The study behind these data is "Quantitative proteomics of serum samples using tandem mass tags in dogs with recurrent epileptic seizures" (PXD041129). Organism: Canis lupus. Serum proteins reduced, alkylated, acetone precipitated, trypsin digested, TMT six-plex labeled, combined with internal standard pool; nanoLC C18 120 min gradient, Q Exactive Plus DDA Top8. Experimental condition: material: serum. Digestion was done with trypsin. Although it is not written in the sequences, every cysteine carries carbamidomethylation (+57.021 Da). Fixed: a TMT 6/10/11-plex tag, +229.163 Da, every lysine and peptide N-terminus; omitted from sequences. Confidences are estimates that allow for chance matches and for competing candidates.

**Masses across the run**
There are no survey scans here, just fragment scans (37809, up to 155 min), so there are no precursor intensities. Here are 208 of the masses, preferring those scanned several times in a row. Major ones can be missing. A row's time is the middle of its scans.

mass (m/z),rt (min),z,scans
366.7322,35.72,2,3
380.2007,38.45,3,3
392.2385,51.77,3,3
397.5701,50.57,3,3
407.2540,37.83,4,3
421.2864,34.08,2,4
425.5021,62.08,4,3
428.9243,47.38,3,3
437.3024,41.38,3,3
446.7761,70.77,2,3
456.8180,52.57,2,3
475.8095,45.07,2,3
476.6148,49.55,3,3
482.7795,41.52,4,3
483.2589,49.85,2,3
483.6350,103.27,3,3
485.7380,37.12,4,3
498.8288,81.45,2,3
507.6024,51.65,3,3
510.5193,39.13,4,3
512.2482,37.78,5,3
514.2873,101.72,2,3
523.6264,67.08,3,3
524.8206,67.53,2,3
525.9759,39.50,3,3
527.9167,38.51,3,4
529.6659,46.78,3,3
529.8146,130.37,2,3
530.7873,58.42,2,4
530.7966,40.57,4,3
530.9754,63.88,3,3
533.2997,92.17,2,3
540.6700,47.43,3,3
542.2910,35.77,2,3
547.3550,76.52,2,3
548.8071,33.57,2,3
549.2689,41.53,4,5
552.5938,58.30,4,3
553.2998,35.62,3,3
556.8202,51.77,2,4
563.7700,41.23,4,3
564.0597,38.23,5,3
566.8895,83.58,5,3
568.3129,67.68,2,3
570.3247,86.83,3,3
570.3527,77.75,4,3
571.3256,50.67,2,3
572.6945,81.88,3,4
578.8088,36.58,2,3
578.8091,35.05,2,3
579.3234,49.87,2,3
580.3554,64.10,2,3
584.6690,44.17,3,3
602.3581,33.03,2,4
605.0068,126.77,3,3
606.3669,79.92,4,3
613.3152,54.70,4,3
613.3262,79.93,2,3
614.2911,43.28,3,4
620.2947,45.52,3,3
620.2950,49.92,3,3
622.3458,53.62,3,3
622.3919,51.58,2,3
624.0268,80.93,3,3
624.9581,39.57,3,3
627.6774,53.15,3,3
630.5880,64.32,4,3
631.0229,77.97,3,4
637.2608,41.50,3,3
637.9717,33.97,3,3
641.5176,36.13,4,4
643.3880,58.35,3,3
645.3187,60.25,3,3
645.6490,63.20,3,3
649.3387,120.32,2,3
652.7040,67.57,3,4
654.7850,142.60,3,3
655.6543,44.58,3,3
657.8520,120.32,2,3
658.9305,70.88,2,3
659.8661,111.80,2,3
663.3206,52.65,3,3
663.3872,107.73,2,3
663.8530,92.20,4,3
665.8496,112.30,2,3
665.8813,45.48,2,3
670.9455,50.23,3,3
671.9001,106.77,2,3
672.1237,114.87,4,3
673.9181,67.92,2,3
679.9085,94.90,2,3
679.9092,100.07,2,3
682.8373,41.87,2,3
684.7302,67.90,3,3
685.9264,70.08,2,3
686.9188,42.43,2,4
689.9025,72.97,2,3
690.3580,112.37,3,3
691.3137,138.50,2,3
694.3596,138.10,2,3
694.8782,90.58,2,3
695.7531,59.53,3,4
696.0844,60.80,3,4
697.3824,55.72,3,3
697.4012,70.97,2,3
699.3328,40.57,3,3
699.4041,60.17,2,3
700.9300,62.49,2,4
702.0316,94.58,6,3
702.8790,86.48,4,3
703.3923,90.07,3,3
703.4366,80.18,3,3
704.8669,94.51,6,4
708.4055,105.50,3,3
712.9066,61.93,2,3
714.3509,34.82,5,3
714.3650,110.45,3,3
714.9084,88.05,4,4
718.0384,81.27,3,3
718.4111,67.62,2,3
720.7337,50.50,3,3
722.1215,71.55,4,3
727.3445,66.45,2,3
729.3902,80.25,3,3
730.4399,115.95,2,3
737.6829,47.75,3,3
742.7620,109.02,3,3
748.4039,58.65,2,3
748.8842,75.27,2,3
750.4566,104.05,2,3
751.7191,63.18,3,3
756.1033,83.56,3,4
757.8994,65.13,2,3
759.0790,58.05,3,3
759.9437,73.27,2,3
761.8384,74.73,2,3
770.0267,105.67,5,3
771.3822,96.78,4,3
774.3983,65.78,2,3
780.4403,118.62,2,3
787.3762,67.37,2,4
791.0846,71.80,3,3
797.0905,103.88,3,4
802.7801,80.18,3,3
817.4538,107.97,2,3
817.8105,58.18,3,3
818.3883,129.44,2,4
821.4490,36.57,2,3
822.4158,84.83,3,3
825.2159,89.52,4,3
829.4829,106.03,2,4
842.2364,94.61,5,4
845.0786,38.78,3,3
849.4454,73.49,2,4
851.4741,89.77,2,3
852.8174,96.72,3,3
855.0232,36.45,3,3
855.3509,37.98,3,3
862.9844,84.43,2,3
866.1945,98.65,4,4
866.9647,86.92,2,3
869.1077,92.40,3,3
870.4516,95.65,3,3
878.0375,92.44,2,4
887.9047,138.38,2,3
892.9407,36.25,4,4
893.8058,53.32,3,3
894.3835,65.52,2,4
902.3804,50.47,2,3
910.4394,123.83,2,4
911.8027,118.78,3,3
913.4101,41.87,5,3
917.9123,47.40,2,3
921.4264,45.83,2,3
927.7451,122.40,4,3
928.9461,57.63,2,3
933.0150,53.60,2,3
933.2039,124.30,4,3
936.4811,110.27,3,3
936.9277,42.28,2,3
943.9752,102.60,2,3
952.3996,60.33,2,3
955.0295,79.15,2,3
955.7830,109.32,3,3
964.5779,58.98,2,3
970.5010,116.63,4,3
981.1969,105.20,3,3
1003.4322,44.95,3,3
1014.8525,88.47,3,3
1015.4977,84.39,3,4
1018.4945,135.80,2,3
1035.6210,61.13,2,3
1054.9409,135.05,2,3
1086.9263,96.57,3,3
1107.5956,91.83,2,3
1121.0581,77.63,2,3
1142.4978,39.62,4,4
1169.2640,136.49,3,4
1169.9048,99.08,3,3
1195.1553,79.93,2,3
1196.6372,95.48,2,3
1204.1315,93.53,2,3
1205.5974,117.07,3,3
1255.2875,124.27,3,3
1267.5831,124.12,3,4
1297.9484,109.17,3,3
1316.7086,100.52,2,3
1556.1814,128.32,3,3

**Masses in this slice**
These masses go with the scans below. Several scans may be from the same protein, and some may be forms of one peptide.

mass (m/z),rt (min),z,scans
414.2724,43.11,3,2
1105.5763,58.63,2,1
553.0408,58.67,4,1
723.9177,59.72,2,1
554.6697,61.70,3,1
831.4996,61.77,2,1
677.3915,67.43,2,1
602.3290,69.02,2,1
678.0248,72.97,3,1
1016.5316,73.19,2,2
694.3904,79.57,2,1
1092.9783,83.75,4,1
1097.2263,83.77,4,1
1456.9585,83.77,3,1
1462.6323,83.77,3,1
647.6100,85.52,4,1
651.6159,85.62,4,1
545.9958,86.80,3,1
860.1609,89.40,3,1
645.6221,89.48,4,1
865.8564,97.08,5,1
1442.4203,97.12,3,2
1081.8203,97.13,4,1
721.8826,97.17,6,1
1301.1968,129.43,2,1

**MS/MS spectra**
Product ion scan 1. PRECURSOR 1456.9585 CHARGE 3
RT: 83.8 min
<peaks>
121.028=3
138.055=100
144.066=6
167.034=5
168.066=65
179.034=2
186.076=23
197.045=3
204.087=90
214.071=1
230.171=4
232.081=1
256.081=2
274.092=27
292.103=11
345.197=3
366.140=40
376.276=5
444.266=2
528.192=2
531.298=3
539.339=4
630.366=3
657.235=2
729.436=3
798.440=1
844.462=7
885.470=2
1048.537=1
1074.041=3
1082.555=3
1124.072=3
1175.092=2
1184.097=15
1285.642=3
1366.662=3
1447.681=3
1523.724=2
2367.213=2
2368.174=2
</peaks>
Peak annotations: 138.055 HexNAc fragment | 204.087 HexNAc | 168.066 HexNAc-2H2O | 366.140 HexHexNAc | 274.092 NeuAc-H2O | 186.076 HexNAc-H2O | 1184.097 Y1^2 | 292.103 NeuAc | 844.462 b6 | 144.066 HexNAc fragment | 376.276 y1 | 539.339 y2 | 230.171 intact tag | 1082.555 Y0^2 | 1285.642 Y2^2 | 1366.662 b11 | 345.197 b1 | 630.366 b4 | 1447.681 Y4^2 | 729.436 b5 | 531.298 b3 | 885.470 y5 | 657.235 HexHexNAcNeuAc | 444.266 b2 | 528.192 Hex2HexNAc | 798.440 y4 | 1048.537 y6
Match: DVSVVDSAN(+2204.77)YSCVYK 90%
Source protein: Alpha-1-B glycoprotein (A1BG, A0A8I3MIF9)

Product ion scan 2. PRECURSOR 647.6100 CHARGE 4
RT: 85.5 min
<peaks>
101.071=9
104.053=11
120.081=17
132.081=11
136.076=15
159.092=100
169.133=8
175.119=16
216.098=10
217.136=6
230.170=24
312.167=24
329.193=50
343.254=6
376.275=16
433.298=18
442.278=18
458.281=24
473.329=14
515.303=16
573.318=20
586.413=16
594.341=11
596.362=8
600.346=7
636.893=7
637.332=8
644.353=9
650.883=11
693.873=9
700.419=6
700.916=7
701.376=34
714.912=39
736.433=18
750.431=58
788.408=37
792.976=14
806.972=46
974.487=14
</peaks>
Peak annotations: 159.092 imm. W | 750.431 b12^2 | 329.193 y3 | 806.972 b13^2 | 714.912 b11^2 | 788.408 y8 | 701.376 y7 | 312.167 y3-NH3 | 230.170 intact tag | 458.281 b2 | 573.318 y5 | 442.278 y4 | 515.303 b3 | 175.119 y1 | 974.487 y9 | 650.883 b10^2 | 104.053 imm. M | 594.341 b9^2 | 216.098 int SGA | 644.353 y6 | 101.071 imm. Q | 343.254 b1
Match: IDGPPPRPQLQALWSGAMIPGR with an M+1 precursor 99%
Source protein: Alpha-1-B glycoprotein (A1BG, A0A8I3MIF9)

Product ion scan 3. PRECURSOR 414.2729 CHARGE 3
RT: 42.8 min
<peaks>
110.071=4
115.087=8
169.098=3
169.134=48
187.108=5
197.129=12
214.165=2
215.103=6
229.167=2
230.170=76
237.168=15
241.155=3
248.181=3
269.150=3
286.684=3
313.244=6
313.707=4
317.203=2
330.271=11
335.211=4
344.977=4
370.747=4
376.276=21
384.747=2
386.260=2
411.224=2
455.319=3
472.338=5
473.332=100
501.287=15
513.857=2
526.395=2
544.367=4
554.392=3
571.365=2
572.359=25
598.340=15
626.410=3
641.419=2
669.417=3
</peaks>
Peak annotations: none
Match: no reliable match

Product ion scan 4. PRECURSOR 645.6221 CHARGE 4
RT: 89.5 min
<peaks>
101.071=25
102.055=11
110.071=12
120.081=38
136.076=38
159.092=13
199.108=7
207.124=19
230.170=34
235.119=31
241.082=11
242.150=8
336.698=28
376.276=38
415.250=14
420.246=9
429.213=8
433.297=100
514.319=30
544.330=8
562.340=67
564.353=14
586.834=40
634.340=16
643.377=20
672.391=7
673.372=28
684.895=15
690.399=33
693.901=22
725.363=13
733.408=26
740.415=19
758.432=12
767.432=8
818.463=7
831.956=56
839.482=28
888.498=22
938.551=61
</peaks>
Peak annotations: 433.297 y2 | 562.340 y3 | 938.551 b7 | 831.956 b13^2 | 586.834 b9^2 | 376.276 y1 | 120.081 imm. F | 230.170 intact tag | 690.399 y4 | 235.119 int PH | 514.319 b3 | 336.698 y4-H2O^2 | 839.482 b6 | 673.372 y4-NH3 | 101.071 imm. Q | 888.498 b14^2 | 693.901 b11^2 | 643.377 b10^2 | 740.415 b5 | 207.124 int PH-CO | 684.895 b11-H2O^2 | 415.250 b2 | 725.363 int PHITFE | 758.432 b12-H2O^2 | 110.071 imm. H | 102.055 imm. E | 767.432 b12^2 | 242.150 int LQ | 544.330 y3-H2O | 672.391 y4-H2O
Match: GQVPEVVPHITFELLQEGK with an M+1 precursor 99%
Source protein: Alpha-1-B glycoprotein (A1BG, A0A8I3MIF9)

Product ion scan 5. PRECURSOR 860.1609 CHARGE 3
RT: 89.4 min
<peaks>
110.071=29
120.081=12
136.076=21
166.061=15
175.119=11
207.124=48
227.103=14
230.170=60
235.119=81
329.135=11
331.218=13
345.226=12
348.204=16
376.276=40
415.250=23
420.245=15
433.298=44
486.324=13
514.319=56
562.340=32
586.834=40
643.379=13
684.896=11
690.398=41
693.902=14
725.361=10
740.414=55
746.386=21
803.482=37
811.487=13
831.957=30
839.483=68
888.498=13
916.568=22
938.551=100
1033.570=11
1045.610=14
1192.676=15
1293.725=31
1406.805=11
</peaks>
Peak annotations: 938.551 b7 | 235.119 int PH | 839.483 b6 | 230.170 intact tag | 514.319 b3 | 740.414 b5 | 207.124 int PH-CO | 433.298 y2 | 690.398 y4 | 586.834 b9^2 | 376.276 y1 | 803.482 y5 | 562.340 y3 | 1293.725 y9 | 831.957 b13^2 | 110.071 imm. H | 415.250 b2 | 916.568 y6 | 348.204 int PHI | 1192.676 y8 | 1045.610 y7 | 227.103 int PE | 693.902 b11^2 | 888.498 b14^2 | 811.487 a6 | 486.324 a3 | 643.379 b10^2 | 120.081 imm. F | 684.896 b11-H2O^2 | 1406.805 y10 | 725.361 int PHITFE
Match: GQVPEVVPHITFELLQEGK 99%
Source protein: Alpha-1-B glycoprotein (A1BG, A0A8I3MIF9)

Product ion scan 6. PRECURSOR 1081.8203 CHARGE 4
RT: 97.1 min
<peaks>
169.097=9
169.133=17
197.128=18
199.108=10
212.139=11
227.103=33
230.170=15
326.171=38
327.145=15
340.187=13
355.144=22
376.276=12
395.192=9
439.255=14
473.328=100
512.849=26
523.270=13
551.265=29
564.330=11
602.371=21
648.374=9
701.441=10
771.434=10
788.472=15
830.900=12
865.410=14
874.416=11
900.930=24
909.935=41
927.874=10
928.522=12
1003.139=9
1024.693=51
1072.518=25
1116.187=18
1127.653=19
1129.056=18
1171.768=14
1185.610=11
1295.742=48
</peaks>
Peak annotations: 473.328 y2 | 1295.742 y10 | 909.935 b14^2 | 326.171 int PVE | 227.103 int PE | 1072.518 b17^2 | 900.930 b14-H2O^2 | 602.371 y3 | 1127.653 y8 | 197.128 int PV | 1129.056 b18^2 | 169.133 int PV-CO | 788.472 y5 | 230.170 intact tag | 865.410 b13-H2O^2 | 439.255 int PVEL | 340.187 int PEL | 376.276 y1 | 830.900 b12^2 | 564.330 y8^2 | 874.416 b13^2 | 771.434 b4 | 199.108 int PE-CO | 701.441 y4 | 169.097 int AP | 648.374 y10^2 | 395.192 int PAPE
Match: YQLHGQQTWSSDSAPVELLLSDETLPAPELSVEPK with an M+1 precursor 90%
Source protein: Alpha-1-B glycoprotein (A1BG, A0A8I3MIF9)

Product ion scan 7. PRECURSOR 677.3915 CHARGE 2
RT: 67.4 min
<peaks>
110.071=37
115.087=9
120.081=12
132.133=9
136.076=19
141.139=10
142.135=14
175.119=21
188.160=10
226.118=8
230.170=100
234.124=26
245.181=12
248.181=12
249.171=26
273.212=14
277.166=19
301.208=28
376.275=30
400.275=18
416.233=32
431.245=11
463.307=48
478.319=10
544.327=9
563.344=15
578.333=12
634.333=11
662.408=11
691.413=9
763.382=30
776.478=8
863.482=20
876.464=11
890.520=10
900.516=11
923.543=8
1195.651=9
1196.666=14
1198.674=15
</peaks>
Peak annotations: none
Match: none found

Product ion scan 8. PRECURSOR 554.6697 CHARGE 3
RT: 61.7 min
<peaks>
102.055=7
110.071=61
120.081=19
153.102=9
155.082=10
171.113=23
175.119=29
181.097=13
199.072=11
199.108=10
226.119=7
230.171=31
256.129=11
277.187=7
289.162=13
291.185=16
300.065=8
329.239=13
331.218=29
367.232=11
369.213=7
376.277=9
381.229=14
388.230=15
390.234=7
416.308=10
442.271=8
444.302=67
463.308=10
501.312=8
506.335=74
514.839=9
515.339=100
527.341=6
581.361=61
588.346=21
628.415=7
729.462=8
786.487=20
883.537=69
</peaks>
Peak annotations: 883.537 y8 | 444.302 b2 | 581.361 b3 | 110.071 imm. H | 230.171 intact tag | 175.119 y1 | 331.218 b1 | 171.113 int PT-CO | 786.487 y7 | 291.185 b3^2 | 381.229 b5-H2O^2 | 181.097 int PT-H2O | 256.129 int TPG | 416.308 a2 | 155.082 int PG | 199.108 int PT | 442.271 y8^2 | 729.462 y6 | 390.234 b5^2 | 369.213 int PGTL | 628.415 y5
Match: TLHPTPGTLVQLR 99%
Source protein: Alpha-1-B glycoprotein (A1BG, A0A8I3MIF9)

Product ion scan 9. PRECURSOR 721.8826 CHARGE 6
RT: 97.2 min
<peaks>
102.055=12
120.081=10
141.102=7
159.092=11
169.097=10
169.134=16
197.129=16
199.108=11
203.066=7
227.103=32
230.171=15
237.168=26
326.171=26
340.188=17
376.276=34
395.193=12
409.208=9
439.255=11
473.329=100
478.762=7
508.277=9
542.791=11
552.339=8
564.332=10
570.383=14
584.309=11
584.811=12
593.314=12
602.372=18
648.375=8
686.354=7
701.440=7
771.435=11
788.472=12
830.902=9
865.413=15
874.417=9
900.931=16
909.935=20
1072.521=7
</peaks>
Peak annotations: 473.329 y2 | 376.276 y1 | 227.103 int PE | 326.171 int PVE | 237.168 y2^2 | 909.935 b14^2 | 602.372 y3 | 340.188 int PEL | 197.129 int PV | 900.931 b14-H2O^2 | 169.134 int PV-CO | 865.413 b13-H2O^2 | 230.171 intact tag | 788.472 y5 | 584.811 b8-H2O^2+i | 102.055 imm. E | 395.193 int PAPE | 593.314 b8^2 | 439.255 int PVEL | 542.791 b7^2 | 584.309 b8-H2O^2 | 199.108 int PE-CO | 771.435 b4 | 159.092 imm. W | 169.097 int AP | 564.332 y8^2 | 830.902 b12^2 | 508.277 int PAPEL | 874.417 b13^2 | 552.339 int PVELL | 648.375 y10^2 | 1072.521 b17^2 | 478.762 b6^2 | 701.440 y4 | 141.102 int AP-CO | 203.066 int SD | 686.354 b9^2
Match: YQLHGQQTWSSDSAPVELLLSDETLPAPELSVEPK with an M+3 precursor 90%
Source protein: Alpha-1-B glycoprotein (A1BG, A0A8I3MIF9)

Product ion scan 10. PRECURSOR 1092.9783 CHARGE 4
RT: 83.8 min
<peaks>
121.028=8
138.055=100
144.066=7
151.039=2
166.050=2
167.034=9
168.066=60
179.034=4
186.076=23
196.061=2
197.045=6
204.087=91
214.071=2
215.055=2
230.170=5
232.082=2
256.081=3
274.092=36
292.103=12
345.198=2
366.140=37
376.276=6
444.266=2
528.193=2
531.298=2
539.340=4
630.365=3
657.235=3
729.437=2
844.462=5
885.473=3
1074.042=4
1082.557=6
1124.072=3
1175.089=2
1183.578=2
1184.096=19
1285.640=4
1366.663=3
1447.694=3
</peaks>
Peak annotations: 138.055 HexNAc fragment | 204.087 HexNAc | 168.066 HexNAc-2H2O | 366.140 HexHexNAc | 274.092 NeuAc-H2O | 186.076 HexNAc-H2O | 1184.096 Y1^2 | 292.103 NeuAc | 144.066 HexNAc fragment | 1082.557 Y0^2 | 376.276 y1 | 844.462 b6 | 230.170 intact tag | 539.340 y2 | 1285.640 Y2^2 | 1366.663 b11 | 630.365 b4 | 1447.694 Y4^2 | 657.235 HexHexNAcNeuAc | 885.473 y5 | 345.198 b1 | 729.437 b5 | 531.298 b3 | 528.193 Hex2HexNAc | 444.266 b2
Match: DVSVVDSAN(+2204.77)YSCVYK 90%
Source protein: Alpha-1-B glycoprotein (A1BG, A0A8I3MIF9)

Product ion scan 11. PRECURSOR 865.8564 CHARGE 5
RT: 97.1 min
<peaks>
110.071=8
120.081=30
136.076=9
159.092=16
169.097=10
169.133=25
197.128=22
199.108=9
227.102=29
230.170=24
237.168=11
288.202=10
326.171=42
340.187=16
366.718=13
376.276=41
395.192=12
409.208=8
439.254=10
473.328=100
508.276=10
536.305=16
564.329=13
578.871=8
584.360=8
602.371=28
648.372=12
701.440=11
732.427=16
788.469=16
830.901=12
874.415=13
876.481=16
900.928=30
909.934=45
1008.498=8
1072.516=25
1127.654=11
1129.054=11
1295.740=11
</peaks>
Peak annotations: 473.328 y2 | 909.934 b14^2 | 326.171 int PVE | 376.276 y1 | 900.928 b14-H2O^2 | 227.102 int PE | 602.371 y3 | 1072.516 b17^2 | 169.133 int PV-CO | 230.170 intact tag | 197.128 int PV | 788.469 y5 | 340.187 int PEL | 159.092 imm. W | 564.329 y8^2 | 874.415 b13^2 | 830.901 b12^2 | 395.192 int PAPE | 648.372 y10^2 | 1295.740 y10 | 1129.054 b18^2 | 1127.654 y8 | 237.168 y2^2 | 701.440 y4 | 439.254 int PVEL | 508.276 int PAPEL | 169.097 int AP | 199.108 int PE-CO | 136.076 imm. Y | 110.071 imm. H | 584.360 y3-H2O
Match: YQLHGQQTWSSDSAPVELLLSDETLPAPELSVEPK with an M+2 precursor 90%
Source protein: Alpha-1-B glycoprotein (A1BG, A0A8I3MIF9)

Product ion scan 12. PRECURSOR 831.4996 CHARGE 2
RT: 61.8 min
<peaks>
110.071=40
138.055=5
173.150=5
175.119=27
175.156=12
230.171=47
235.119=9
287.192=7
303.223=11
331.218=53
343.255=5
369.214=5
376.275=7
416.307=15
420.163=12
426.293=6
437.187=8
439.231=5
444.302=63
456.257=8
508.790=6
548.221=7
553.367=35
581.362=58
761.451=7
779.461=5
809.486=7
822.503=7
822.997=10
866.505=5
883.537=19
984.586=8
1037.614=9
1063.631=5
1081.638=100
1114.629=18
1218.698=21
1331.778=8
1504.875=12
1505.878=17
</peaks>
The same neutral mass as scan 8, in a different charge state and at about the same time. The peaks in common include scan 8's b1, b2, b3, y1 and y8.
Peak annotations: 1081.638 y10 | 444.302 b2 | 581.362 b3 | 331.218 b1 | 230.171 intact tag | 110.071 imm. H | 553.367 a3 | 175.119 y1 | 1218.698 y11 | 883.537 y8 | 416.307 a2 | 303.223 a1 | 235.119 int HP | 1331.778 y12 | 984.586 y9 | 761.451 b5-H2O | 508.790 b8-H2O^2 | 426.293 b2-H2O | 779.461 b5 | 369.214 int PGTL | 1063.631 y10-H2O | 866.505 y8-NH3
Match: TLHPTPGTLVQLR 99%
Source protein: Alpha-1-B glycoprotein (A1BG, A0A8I3MIF9)

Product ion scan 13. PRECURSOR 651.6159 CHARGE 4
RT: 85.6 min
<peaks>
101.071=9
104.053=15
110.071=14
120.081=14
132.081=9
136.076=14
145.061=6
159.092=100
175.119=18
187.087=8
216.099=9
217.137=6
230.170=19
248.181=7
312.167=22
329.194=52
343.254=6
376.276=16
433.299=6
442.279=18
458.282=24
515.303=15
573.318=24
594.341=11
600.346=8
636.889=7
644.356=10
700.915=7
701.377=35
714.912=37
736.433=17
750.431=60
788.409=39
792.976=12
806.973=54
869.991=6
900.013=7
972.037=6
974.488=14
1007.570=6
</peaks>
Peak annotations: 159.092 imm. W | 750.431 b12^2 | 806.973 b13^2 | 329.194 y3 | 788.409 y8 | 714.912 b11^2 | 701.377 y7 | 573.318 y5 | 458.282 b2 | 312.167 y3-NH3 | 230.170 intact tag | 175.119 y1 | 442.279 y4 | 104.053 imm. M | 515.303 b3 | 594.341 b9^2 | 644.356 y6 | 216.099 int SGA | 101.071 imm. Q | 343.254 b1 | 145.061 int SG
Match: IDGPPPRPQLQALW(+15.99)SGAMIPGR with an M+1 precursor 90%
Source protein: Alpha-1-B glycoprotein (A1BG, A0A8I3MIF9)

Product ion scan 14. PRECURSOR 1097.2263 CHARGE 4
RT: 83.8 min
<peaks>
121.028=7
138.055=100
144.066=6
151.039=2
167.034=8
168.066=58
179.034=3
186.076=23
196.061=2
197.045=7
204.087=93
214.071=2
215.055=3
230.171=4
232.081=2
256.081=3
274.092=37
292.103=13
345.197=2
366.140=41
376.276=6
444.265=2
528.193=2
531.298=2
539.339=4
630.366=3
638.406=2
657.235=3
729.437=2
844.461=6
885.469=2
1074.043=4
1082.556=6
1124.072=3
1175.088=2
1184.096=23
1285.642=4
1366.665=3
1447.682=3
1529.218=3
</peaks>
Peak annotations: 138.055 HexNAc fragment | 204.087 HexNAc | 168.066 HexNAc-2H2O | 366.140 HexHexNAc | 274.092 NeuAc-H2O | 186.076 HexNAc-H2O | 1184.096 Y1^2 | 292.103 NeuAc | 144.066 HexNAc fragment | 844.461 b6 | 1082.556 Y0^2 | 376.276 y1 | 539.339 y2 | 230.171 intact tag | 1285.642 Y2^2 | 1447.682 Y4^2 | 1366.665 b11 | 657.235 HexHexNAcNeuAc | 630.366 b4 | 729.437 b5 | 885.469 y5 | 345.197 b1 | 531.298 b3 | 528.193 Hex2HexNAc | 638.406 y3 | 444.265 b2
Match: DVSVVDSANYSCVYK with an N-glycan of about 2222 Da, composition not settled 90%
Source protein: Alpha-1-B glycoprotein (A1BG, A0A8I3MIF9)

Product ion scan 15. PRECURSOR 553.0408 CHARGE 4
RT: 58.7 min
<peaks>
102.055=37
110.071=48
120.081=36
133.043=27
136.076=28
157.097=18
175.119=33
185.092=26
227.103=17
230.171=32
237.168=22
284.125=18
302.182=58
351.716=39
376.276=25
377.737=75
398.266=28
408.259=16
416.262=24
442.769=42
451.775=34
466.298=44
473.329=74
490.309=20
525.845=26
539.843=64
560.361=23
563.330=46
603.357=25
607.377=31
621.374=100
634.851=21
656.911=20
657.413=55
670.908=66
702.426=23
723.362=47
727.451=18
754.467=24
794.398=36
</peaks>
Peak annotations: 302.182 b3^2 | 110.071 imm. H | 723.362 y5 | 563.330 y4 | 466.298 b2 | 442.769 b6-H2O^2 | 351.716 b4^2 | 102.055 imm. E | 120.081 imm. F | 794.398 y6 | 451.775 b6^2 | 175.119 y1 | 230.171 intact tag | 133.043 imm. C(cam) | 603.357 b3 | 416.262 y3 | 702.426 b4 | 634.851 b10-H2O^2 | 284.125 int PEG | 408.259 b5^2
Match: VHHVLSPEGTEACFQLR 99%
Source protein: Alpha-1-B glycoprotein (A1BG, A0A8I3MIF9)

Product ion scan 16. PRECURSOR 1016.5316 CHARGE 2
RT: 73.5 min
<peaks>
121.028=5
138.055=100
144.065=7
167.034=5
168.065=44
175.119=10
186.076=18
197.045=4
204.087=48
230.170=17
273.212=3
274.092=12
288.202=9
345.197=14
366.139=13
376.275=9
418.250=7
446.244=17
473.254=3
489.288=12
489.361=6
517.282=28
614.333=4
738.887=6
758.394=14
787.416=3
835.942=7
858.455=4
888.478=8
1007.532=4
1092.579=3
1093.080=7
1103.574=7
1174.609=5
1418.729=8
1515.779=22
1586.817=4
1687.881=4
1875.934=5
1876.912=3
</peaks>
Peak annotations: 517.282 b3 | 1515.779 y15 | 230.170 intact tag | 446.244 b2 | 758.394 y15^2 | 345.197 b1 | 489.288 a3 | 175.119 y1 | 288.202 y2 | 1418.729 y14 | 888.478 y8 | 1103.574 y11 | 418.250 a2 | 1174.609 y12 | 614.333 b4 | 1007.532 precursor-H2O^2 | 858.455 b6 | 1586.817 y16
Match: DTAPPFAGSAPSSSLELR 99%
Source protein: Alpha-1-B glycoprotein (A1BG, A0A8I3MIF9)

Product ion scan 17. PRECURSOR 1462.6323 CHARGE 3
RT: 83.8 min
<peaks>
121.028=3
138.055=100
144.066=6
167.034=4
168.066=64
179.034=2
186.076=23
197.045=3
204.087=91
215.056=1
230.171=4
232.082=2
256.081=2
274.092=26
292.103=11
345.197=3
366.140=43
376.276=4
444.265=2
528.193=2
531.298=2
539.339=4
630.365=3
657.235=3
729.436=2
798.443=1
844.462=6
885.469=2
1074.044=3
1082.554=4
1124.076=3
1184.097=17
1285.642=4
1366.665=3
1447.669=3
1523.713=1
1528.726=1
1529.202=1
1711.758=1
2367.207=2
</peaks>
Peak annotations: 138.055 HexNAc fragment | 204.087 HexNAc | 168.066 HexNAc-2H2O | 366.140 HexHexNAc | 274.092 NeuAc-H2O | 186.076 HexNAc-H2O | 1184.097 Y1^2 | 292.103 NeuAc | 144.066 HexNAc fragment | 844.462 b6 | 1285.642 Y2^2 | 539.339 y2 | 1082.554 Y0^2 | 376.276 y1 | 230.171 intact tag | 1366.665 b11 | 657.235 HexHexNAcNeuAc | 345.197 b1 | 630.365 b4 | 729.436 b5 | 528.193 Hex2HexNAc | 885.469 y5 | 531.298 b3 | 444.265 b2 | 1528.726 Y5^2 | 798.443 y4
Match: DVSVVDSANYSCVYK carrying about 2222 Da of N-glycan of unsettled composition 90%
Source protein: Alpha-1-B glycoprotein (A1BG, A0A8I3MIF9)

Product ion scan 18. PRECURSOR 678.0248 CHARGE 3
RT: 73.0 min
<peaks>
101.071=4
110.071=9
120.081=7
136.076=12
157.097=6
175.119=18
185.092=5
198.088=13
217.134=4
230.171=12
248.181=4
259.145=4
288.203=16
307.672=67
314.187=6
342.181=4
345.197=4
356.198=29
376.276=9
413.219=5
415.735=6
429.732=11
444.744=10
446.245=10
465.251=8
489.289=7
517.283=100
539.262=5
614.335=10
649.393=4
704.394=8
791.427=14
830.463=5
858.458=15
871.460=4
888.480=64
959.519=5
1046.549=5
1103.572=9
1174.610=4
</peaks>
Same neutral mass as scan 16, at another charge and at about the same time. The peaks in common include scan 16's b3, b4, b6, y1, y2, y8, y11 and y12.
Peak annotations: 517.283 b3 | 888.480 y8 | 175.119 y1 | 288.203 y2 | 858.458 b6 | 791.427 y7 | 230.171 intact tag | 444.744 y8^2 | 614.335 b4 | 446.245 b2 | 1103.572 y11 | 704.394 y6 | 489.289 a3 | 120.081 imm. F | 157.097 int PS-CO | 959.519 y9 | 830.463 a6 | 413.219 int APPF | 185.092 int PS | 1046.549 y10 | 871.460 y8-NH3 | 1174.610 y12 | 345.197 b1 | 342.181 int PPF
Match: DTAPPFAGSAPSSSLELR 99%
Source protein: Alpha-1-B glycoprotein (A1BG, A0A8I3MIF9)

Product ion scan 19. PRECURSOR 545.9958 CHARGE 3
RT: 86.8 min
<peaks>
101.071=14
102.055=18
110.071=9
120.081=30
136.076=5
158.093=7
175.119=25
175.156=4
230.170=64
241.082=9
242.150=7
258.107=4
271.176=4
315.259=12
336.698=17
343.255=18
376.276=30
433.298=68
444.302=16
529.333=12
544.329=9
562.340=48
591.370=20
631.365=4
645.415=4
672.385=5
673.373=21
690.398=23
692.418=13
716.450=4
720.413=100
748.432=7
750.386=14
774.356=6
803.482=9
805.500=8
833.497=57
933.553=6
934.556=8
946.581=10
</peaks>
Against scan 5, the neutral mass is about 942.50 Da lighter. Recurring here: that scan's y1, y2, y3, y4 and y5.
Peak annotations: 720.413 b4 | 433.298 y2 | 230.170 intact tag | 833.497 b5 | 562.340 y3 | 376.276 y1 | 120.081 imm. F | 690.398 y4 | 673.373 y4-NH3 | 591.370 b3 | 343.255 b1 | 102.055 imm. E | 336.698 y4-H2O^2 | 444.302 b2 | 101.071 imm. Q | 692.418 a4 | 315.259 a1 | 946.581 b6 | 803.482 y5 | 544.329 y3-H2O | 805.500 a5 | 242.150 int LQ | 672.385 y4-H2O | 258.107 int QE
Match: ITFELLQEGK 99%
Source protein: Alpha-1-B glycoprotein (A1BG, A0A8I3MIF9)

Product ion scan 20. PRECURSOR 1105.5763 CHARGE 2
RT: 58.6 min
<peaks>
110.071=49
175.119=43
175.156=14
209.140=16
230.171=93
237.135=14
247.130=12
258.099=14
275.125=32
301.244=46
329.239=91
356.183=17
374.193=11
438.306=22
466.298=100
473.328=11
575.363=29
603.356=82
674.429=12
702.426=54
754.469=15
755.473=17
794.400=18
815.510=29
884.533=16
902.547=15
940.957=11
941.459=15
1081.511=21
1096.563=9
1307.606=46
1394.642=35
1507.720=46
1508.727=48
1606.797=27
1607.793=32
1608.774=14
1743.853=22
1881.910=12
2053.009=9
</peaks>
Peak annotations: 466.298 b2 | 230.171 intact tag | 329.239 b1 | 603.356 b3 | 702.426 b4 | 110.071 imm. H | 1508.727 y13+i | 301.244 a1 | 1507.720 y13 | 1307.606 y11 | 175.119 y1 | 1394.642 y12 | 1607.793 y14+i | 275.125 int HH | 575.363 a3 | 815.510 b5 | 1606.797 y14 | 1743.853 y15 | 438.306 a2 | 1081.511 y9 | 794.400 y6 | 209.140 int HV-CO | 884.533 b6-H2O | 941.459 y16^2+i | 902.547 b6 | 237.135 int HV | 247.130 int HH-CO | 674.429 a4 | 374.193 int HHV | 940.957 y16^2 | 1096.563 precursor-NH3^2
Match: VHHVLSPEGTEACFQLR with an M+1 precursor 99%
Source protein: Alpha-1-B glycoprotein (A1BG, A0A8I3MIF9)

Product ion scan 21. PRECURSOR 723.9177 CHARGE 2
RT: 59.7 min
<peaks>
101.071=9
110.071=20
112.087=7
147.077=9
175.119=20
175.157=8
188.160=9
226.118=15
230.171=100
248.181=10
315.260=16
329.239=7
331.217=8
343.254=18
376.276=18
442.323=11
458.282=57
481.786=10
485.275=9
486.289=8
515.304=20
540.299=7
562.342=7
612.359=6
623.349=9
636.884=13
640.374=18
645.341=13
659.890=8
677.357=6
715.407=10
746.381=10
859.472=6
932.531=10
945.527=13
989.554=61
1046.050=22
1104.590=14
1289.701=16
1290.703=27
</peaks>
Peak annotations: 230.171 intact tag | 989.554 y9 | 458.282 b2 | 515.304 b3 | 343.254 b1 | 315.260 a1 | 1104.590 y10 | 945.527 b7-NH3 | 715.407 precursor-NH3^2 | 481.786 b7^2 | 932.531 y8 | 101.071 imm. Q | 485.275 y4 | 147.077 y1 | 112.087 imm. R-NH3 | 612.359 b4
Match: IDGPPPRPQLQ 99%
Source protein: Alpha-1-B glycoprotein (A1BG, A0A8I3MIF9)

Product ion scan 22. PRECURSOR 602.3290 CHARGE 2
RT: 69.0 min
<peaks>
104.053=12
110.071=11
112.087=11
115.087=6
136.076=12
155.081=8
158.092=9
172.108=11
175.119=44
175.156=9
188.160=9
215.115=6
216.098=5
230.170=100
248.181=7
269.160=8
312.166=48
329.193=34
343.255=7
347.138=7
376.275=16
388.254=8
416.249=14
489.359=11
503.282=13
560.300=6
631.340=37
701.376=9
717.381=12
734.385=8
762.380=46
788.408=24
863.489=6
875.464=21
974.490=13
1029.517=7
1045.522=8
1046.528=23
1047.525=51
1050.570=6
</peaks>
Peak annotations: 230.170 intact tag | 312.166 y3-NH3 | 762.380 b5 | 175.119 y1 | 631.340 b4 | 329.193 y3 | 788.408 y8 | 875.464 b6 | 416.249 b1 | 503.282 b2 | 104.053 imm. M | 112.087 imm. R-NH3 | 158.092 y1-NH3 | 701.376 y7 | 734.385 a5 | 388.254 a1 | 155.081 int PG | 347.138 int SGAM | 560.300 b3 | 215.115 y2-NH3 | 216.098 int SGA
Match: WSGAMIPGR 99%
Source protein: Alpha-1-B glycoprotein (A1BG, A0A8I3MIF9)

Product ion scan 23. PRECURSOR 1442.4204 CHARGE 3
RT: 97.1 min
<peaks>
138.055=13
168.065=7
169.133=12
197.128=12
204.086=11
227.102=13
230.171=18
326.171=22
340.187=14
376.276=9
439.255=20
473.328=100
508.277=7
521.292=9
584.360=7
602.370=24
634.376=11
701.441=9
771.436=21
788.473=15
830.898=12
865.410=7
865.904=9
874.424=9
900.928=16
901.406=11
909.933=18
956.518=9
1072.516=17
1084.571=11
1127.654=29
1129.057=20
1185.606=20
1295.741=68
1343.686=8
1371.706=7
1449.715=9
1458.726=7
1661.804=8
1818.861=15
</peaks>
Peak annotations: 473.328 y2 | 1295.741 y10 | 1127.654 y8 | 602.370 y3 | 326.171 int PVE | 771.436 b4 | 1129.057 b18^2 | 439.255 int PVEL | 230.171 intact tag | 909.933 b14^2 | 1072.516 b17^2 | 900.928 b14-H2O^2 | 788.473 y5 | 1818.861 b14 | 340.187 int PEL | 227.102 int PE | 197.128 int PV | 830.898 b12^2 | 169.133 int PV-CO | 634.376 b3 | 1084.571 b7 | 956.518 b6 | 1449.715 b24-NH3^2 | 874.424 b13^2 | 865.904 b13-NH3^2 | 701.441 y4 | 521.292 b2 | 376.276 y1 | 584.360 y3-H2O | 1371.706 b9 | 865.410 b13-H2O^2 | 508.277 int PAPEL | 1458.726 b10
Match: YQLHGQQTWSSDSAPVELLLSDETLPAPELSVEPK with an M+2 precursor 99%
Source protein: Alpha-1-B glycoprotein (A1BG, A0A8I3MIF9)

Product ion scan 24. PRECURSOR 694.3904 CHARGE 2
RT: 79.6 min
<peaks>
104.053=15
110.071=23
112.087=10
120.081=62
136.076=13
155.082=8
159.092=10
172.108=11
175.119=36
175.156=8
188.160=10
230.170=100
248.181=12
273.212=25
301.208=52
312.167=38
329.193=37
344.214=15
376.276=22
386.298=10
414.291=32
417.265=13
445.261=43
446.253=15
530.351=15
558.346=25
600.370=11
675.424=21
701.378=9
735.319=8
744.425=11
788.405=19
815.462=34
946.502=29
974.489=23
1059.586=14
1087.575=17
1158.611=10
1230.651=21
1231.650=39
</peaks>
Against scan 22, the neutral mass is about 184.12 Da heavier. Recurring here: scan 22's y1, y3, y7 and y8. Moved by the same mass: that scan's b1 to 600.370 (b3 here), b3 to 744.425 (b5 here), b4 to 815.462 (b6 here), b5 to 946.502 (b7 here), b6 to 1059.586 (b8 here).
Peak annotations: 230.170 intact tag | 301.208 b1 | 312.167 y3-NH3 | 329.193 y3 | 175.119 y1 | 815.462 b6 | 414.291 b2 | 946.502 b7 | 273.212 a1 | 974.489 y9 | 788.405 y8 | 1087.575 y10 | 104.053 imm. M | 1059.586 b8 | 744.425 b5 | 600.370 b3 | 112.087 imm. R-NH3 | 386.298 a2 | 159.092 imm. W | 701.378 y7 | 155.082 int PG
Match: ALWSGAMIPGR 99%
Source protein: Alpha-1-B glycoprotein (A1BG, A0A8I3MIF9)

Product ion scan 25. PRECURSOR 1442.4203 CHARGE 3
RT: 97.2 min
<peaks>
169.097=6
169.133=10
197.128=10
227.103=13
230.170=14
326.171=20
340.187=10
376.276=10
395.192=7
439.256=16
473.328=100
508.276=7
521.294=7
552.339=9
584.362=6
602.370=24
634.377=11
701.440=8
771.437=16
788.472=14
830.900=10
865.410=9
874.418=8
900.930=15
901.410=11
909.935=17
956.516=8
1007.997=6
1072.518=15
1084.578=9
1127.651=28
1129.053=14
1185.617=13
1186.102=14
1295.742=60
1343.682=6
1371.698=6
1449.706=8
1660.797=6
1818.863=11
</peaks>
Peak annotations: 473.328 y2 | 1295.742 y10 | 1127.651 y8 | 602.370 y3 | 326.171 int PVE | 909.935 b14^2 | 439.256 int PVEL | 771.437 b4 | 900.930 b14-H2O^2 | 1072.518 b17^2 | 788.472 y5 | 1129.053 b18^2 | 230.170 intact tag | 1185.617 b8 | 227.103 int PE | 1818.863 b14 | 634.377 b3 | 376.276 y1 | 169.133 int PV-CO | 830.900 b12^2 | 197.128 int PV | 340.187 int PEL | 1084.578 b7 | 552.339 int PVELL | 865.410 b13-H2O^2 | 956.516 b6 | 1449.706 b24-NH3^2 | 874.418 b13^2 | 701.440 y4 | 521.294 b2 | 395.192 int PAPE | 508.276 int PAPEL | 1371.698 b9 | 584.362 y3-H2O | 1007.997 b16^2 | 1660.797 b12 | 169.097 int AP
Match: YQLHGQQTWSSDSAPVELLLSDETLPAPELSVEPK with an M+2 precursor 99%
Source protein: Alpha-1-B glycoprotein (A1BG, A0A8I3MIF9)

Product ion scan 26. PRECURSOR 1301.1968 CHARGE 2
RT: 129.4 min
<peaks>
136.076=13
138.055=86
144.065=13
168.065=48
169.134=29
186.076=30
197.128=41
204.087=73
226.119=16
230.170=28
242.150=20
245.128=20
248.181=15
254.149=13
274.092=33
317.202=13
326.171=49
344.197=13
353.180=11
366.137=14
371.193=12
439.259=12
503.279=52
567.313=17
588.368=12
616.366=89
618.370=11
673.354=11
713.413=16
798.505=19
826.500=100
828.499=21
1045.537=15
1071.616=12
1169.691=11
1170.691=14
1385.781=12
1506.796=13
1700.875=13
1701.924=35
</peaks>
Peak annotations: 826.500 b5 | 616.366 b3 | 503.279 b2 | 326.171 int PVE | 230.170 intact tag | 798.505 a5 | 567.313 int PVELQ | 713.413 b4 | 1170.691 b8+i | 344.197 int PFV | 317.202 b1 | 1385.781 b10 | 588.368 a3 | 371.193 int ELQ | 353.180 int ELQ-H2O | 1169.691 b8 | 673.354 int PFVSEL
Match: SWLPIPFVSELSDPVELQVAGS with an M+2 precursor 75%
Source protein: Alpha-1-B glycoprotein (A1BG, A0A8I3MIF9), if the peptide is right

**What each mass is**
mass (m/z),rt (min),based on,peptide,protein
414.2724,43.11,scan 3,unknown,-
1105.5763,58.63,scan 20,VHHVLSPEGTEACFQLR with an M+1 precursor,A1BG
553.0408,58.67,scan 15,VHHVLSPEGTEACFQLR,A1BG
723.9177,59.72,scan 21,IDGPPPRPQLQ,A1BG
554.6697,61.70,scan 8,TLHPTPGTLVQLR,A1BG
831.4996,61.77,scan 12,TLHPTPGTLVQLR,A1BG
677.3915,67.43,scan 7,unknown,-
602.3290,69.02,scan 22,WSGAMIPGR,A1BG
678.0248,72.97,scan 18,DTAPPFAGSAPSSSLELR,A1BG
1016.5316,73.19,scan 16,DTAPPFAGSAPSSSLELR,A1BG
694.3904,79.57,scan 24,ALWSGAMIPGR,A1BG
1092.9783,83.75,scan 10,DVSVVDSAN(+2204.77)YSCVYK,A1BG
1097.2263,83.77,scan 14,"DVSVVDSANYSCVYK, glycosylated (about 2222 Da of glycan, composition uncertain)",A1BG
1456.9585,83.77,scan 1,DVSVVDSAN(+2204.77)YSCVYK,A1BG
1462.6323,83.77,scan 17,"DVSVVDSANYSCVYK, glycosylated (about 2222 Da of glycan, composition uncertain)",A1BG
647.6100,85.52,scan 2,IDGPPPRPQLQALWSGAMIPGR with an M+1 precursor,A1BG
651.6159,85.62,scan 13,IDGPPPRPQLQALW(+15.99)SGAMIPGR with an M+1 precursor,A1BG
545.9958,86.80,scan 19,ITFELLQEGK,A1BG
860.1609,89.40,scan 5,GQVPEVVPHITFELLQEGK,A1BG
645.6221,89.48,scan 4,GQVPEVVPHITFELLQEGK with an M+1 precursor,A1BG
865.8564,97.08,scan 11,YQLHGQQTWSSDSAPVELLLSDETLPAPELSVEPK with an M+2 precursor,A1BG
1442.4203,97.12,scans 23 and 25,YQLHGQQTWSSDSAPVELLLSDETLPAPELSVEPK with an M+2 precursor,A1BG
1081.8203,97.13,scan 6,YQLHGQQTWSSDSAPVELLLSDETLPAPELSVEPK with an M+1 precursor,A1BG
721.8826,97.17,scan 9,YQLHGQQTWSSDSAPVELLLSDETLPAPELSVEPK with an M+3 precursor,A1BG
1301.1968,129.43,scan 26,SWLPIPFVSELSDPVELQVAGS with an M+2 precursor (uncertain),"A1BG, if the peptide is right"

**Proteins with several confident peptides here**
- Scans 1, 2, 4, 5, 6, 8, 9, 10, 11, 12, 13, 14, 15, 16, 17, 18, 19, 20, 21, 22, 23, 24 and 25: 11 peptides of Alpha-1-B glycoprotein (A1BG, A0A8I3MIF9). These scans cover residues 375-422, 444-515 and 523-541 of its 597 residues. Scan 26 may belong here too.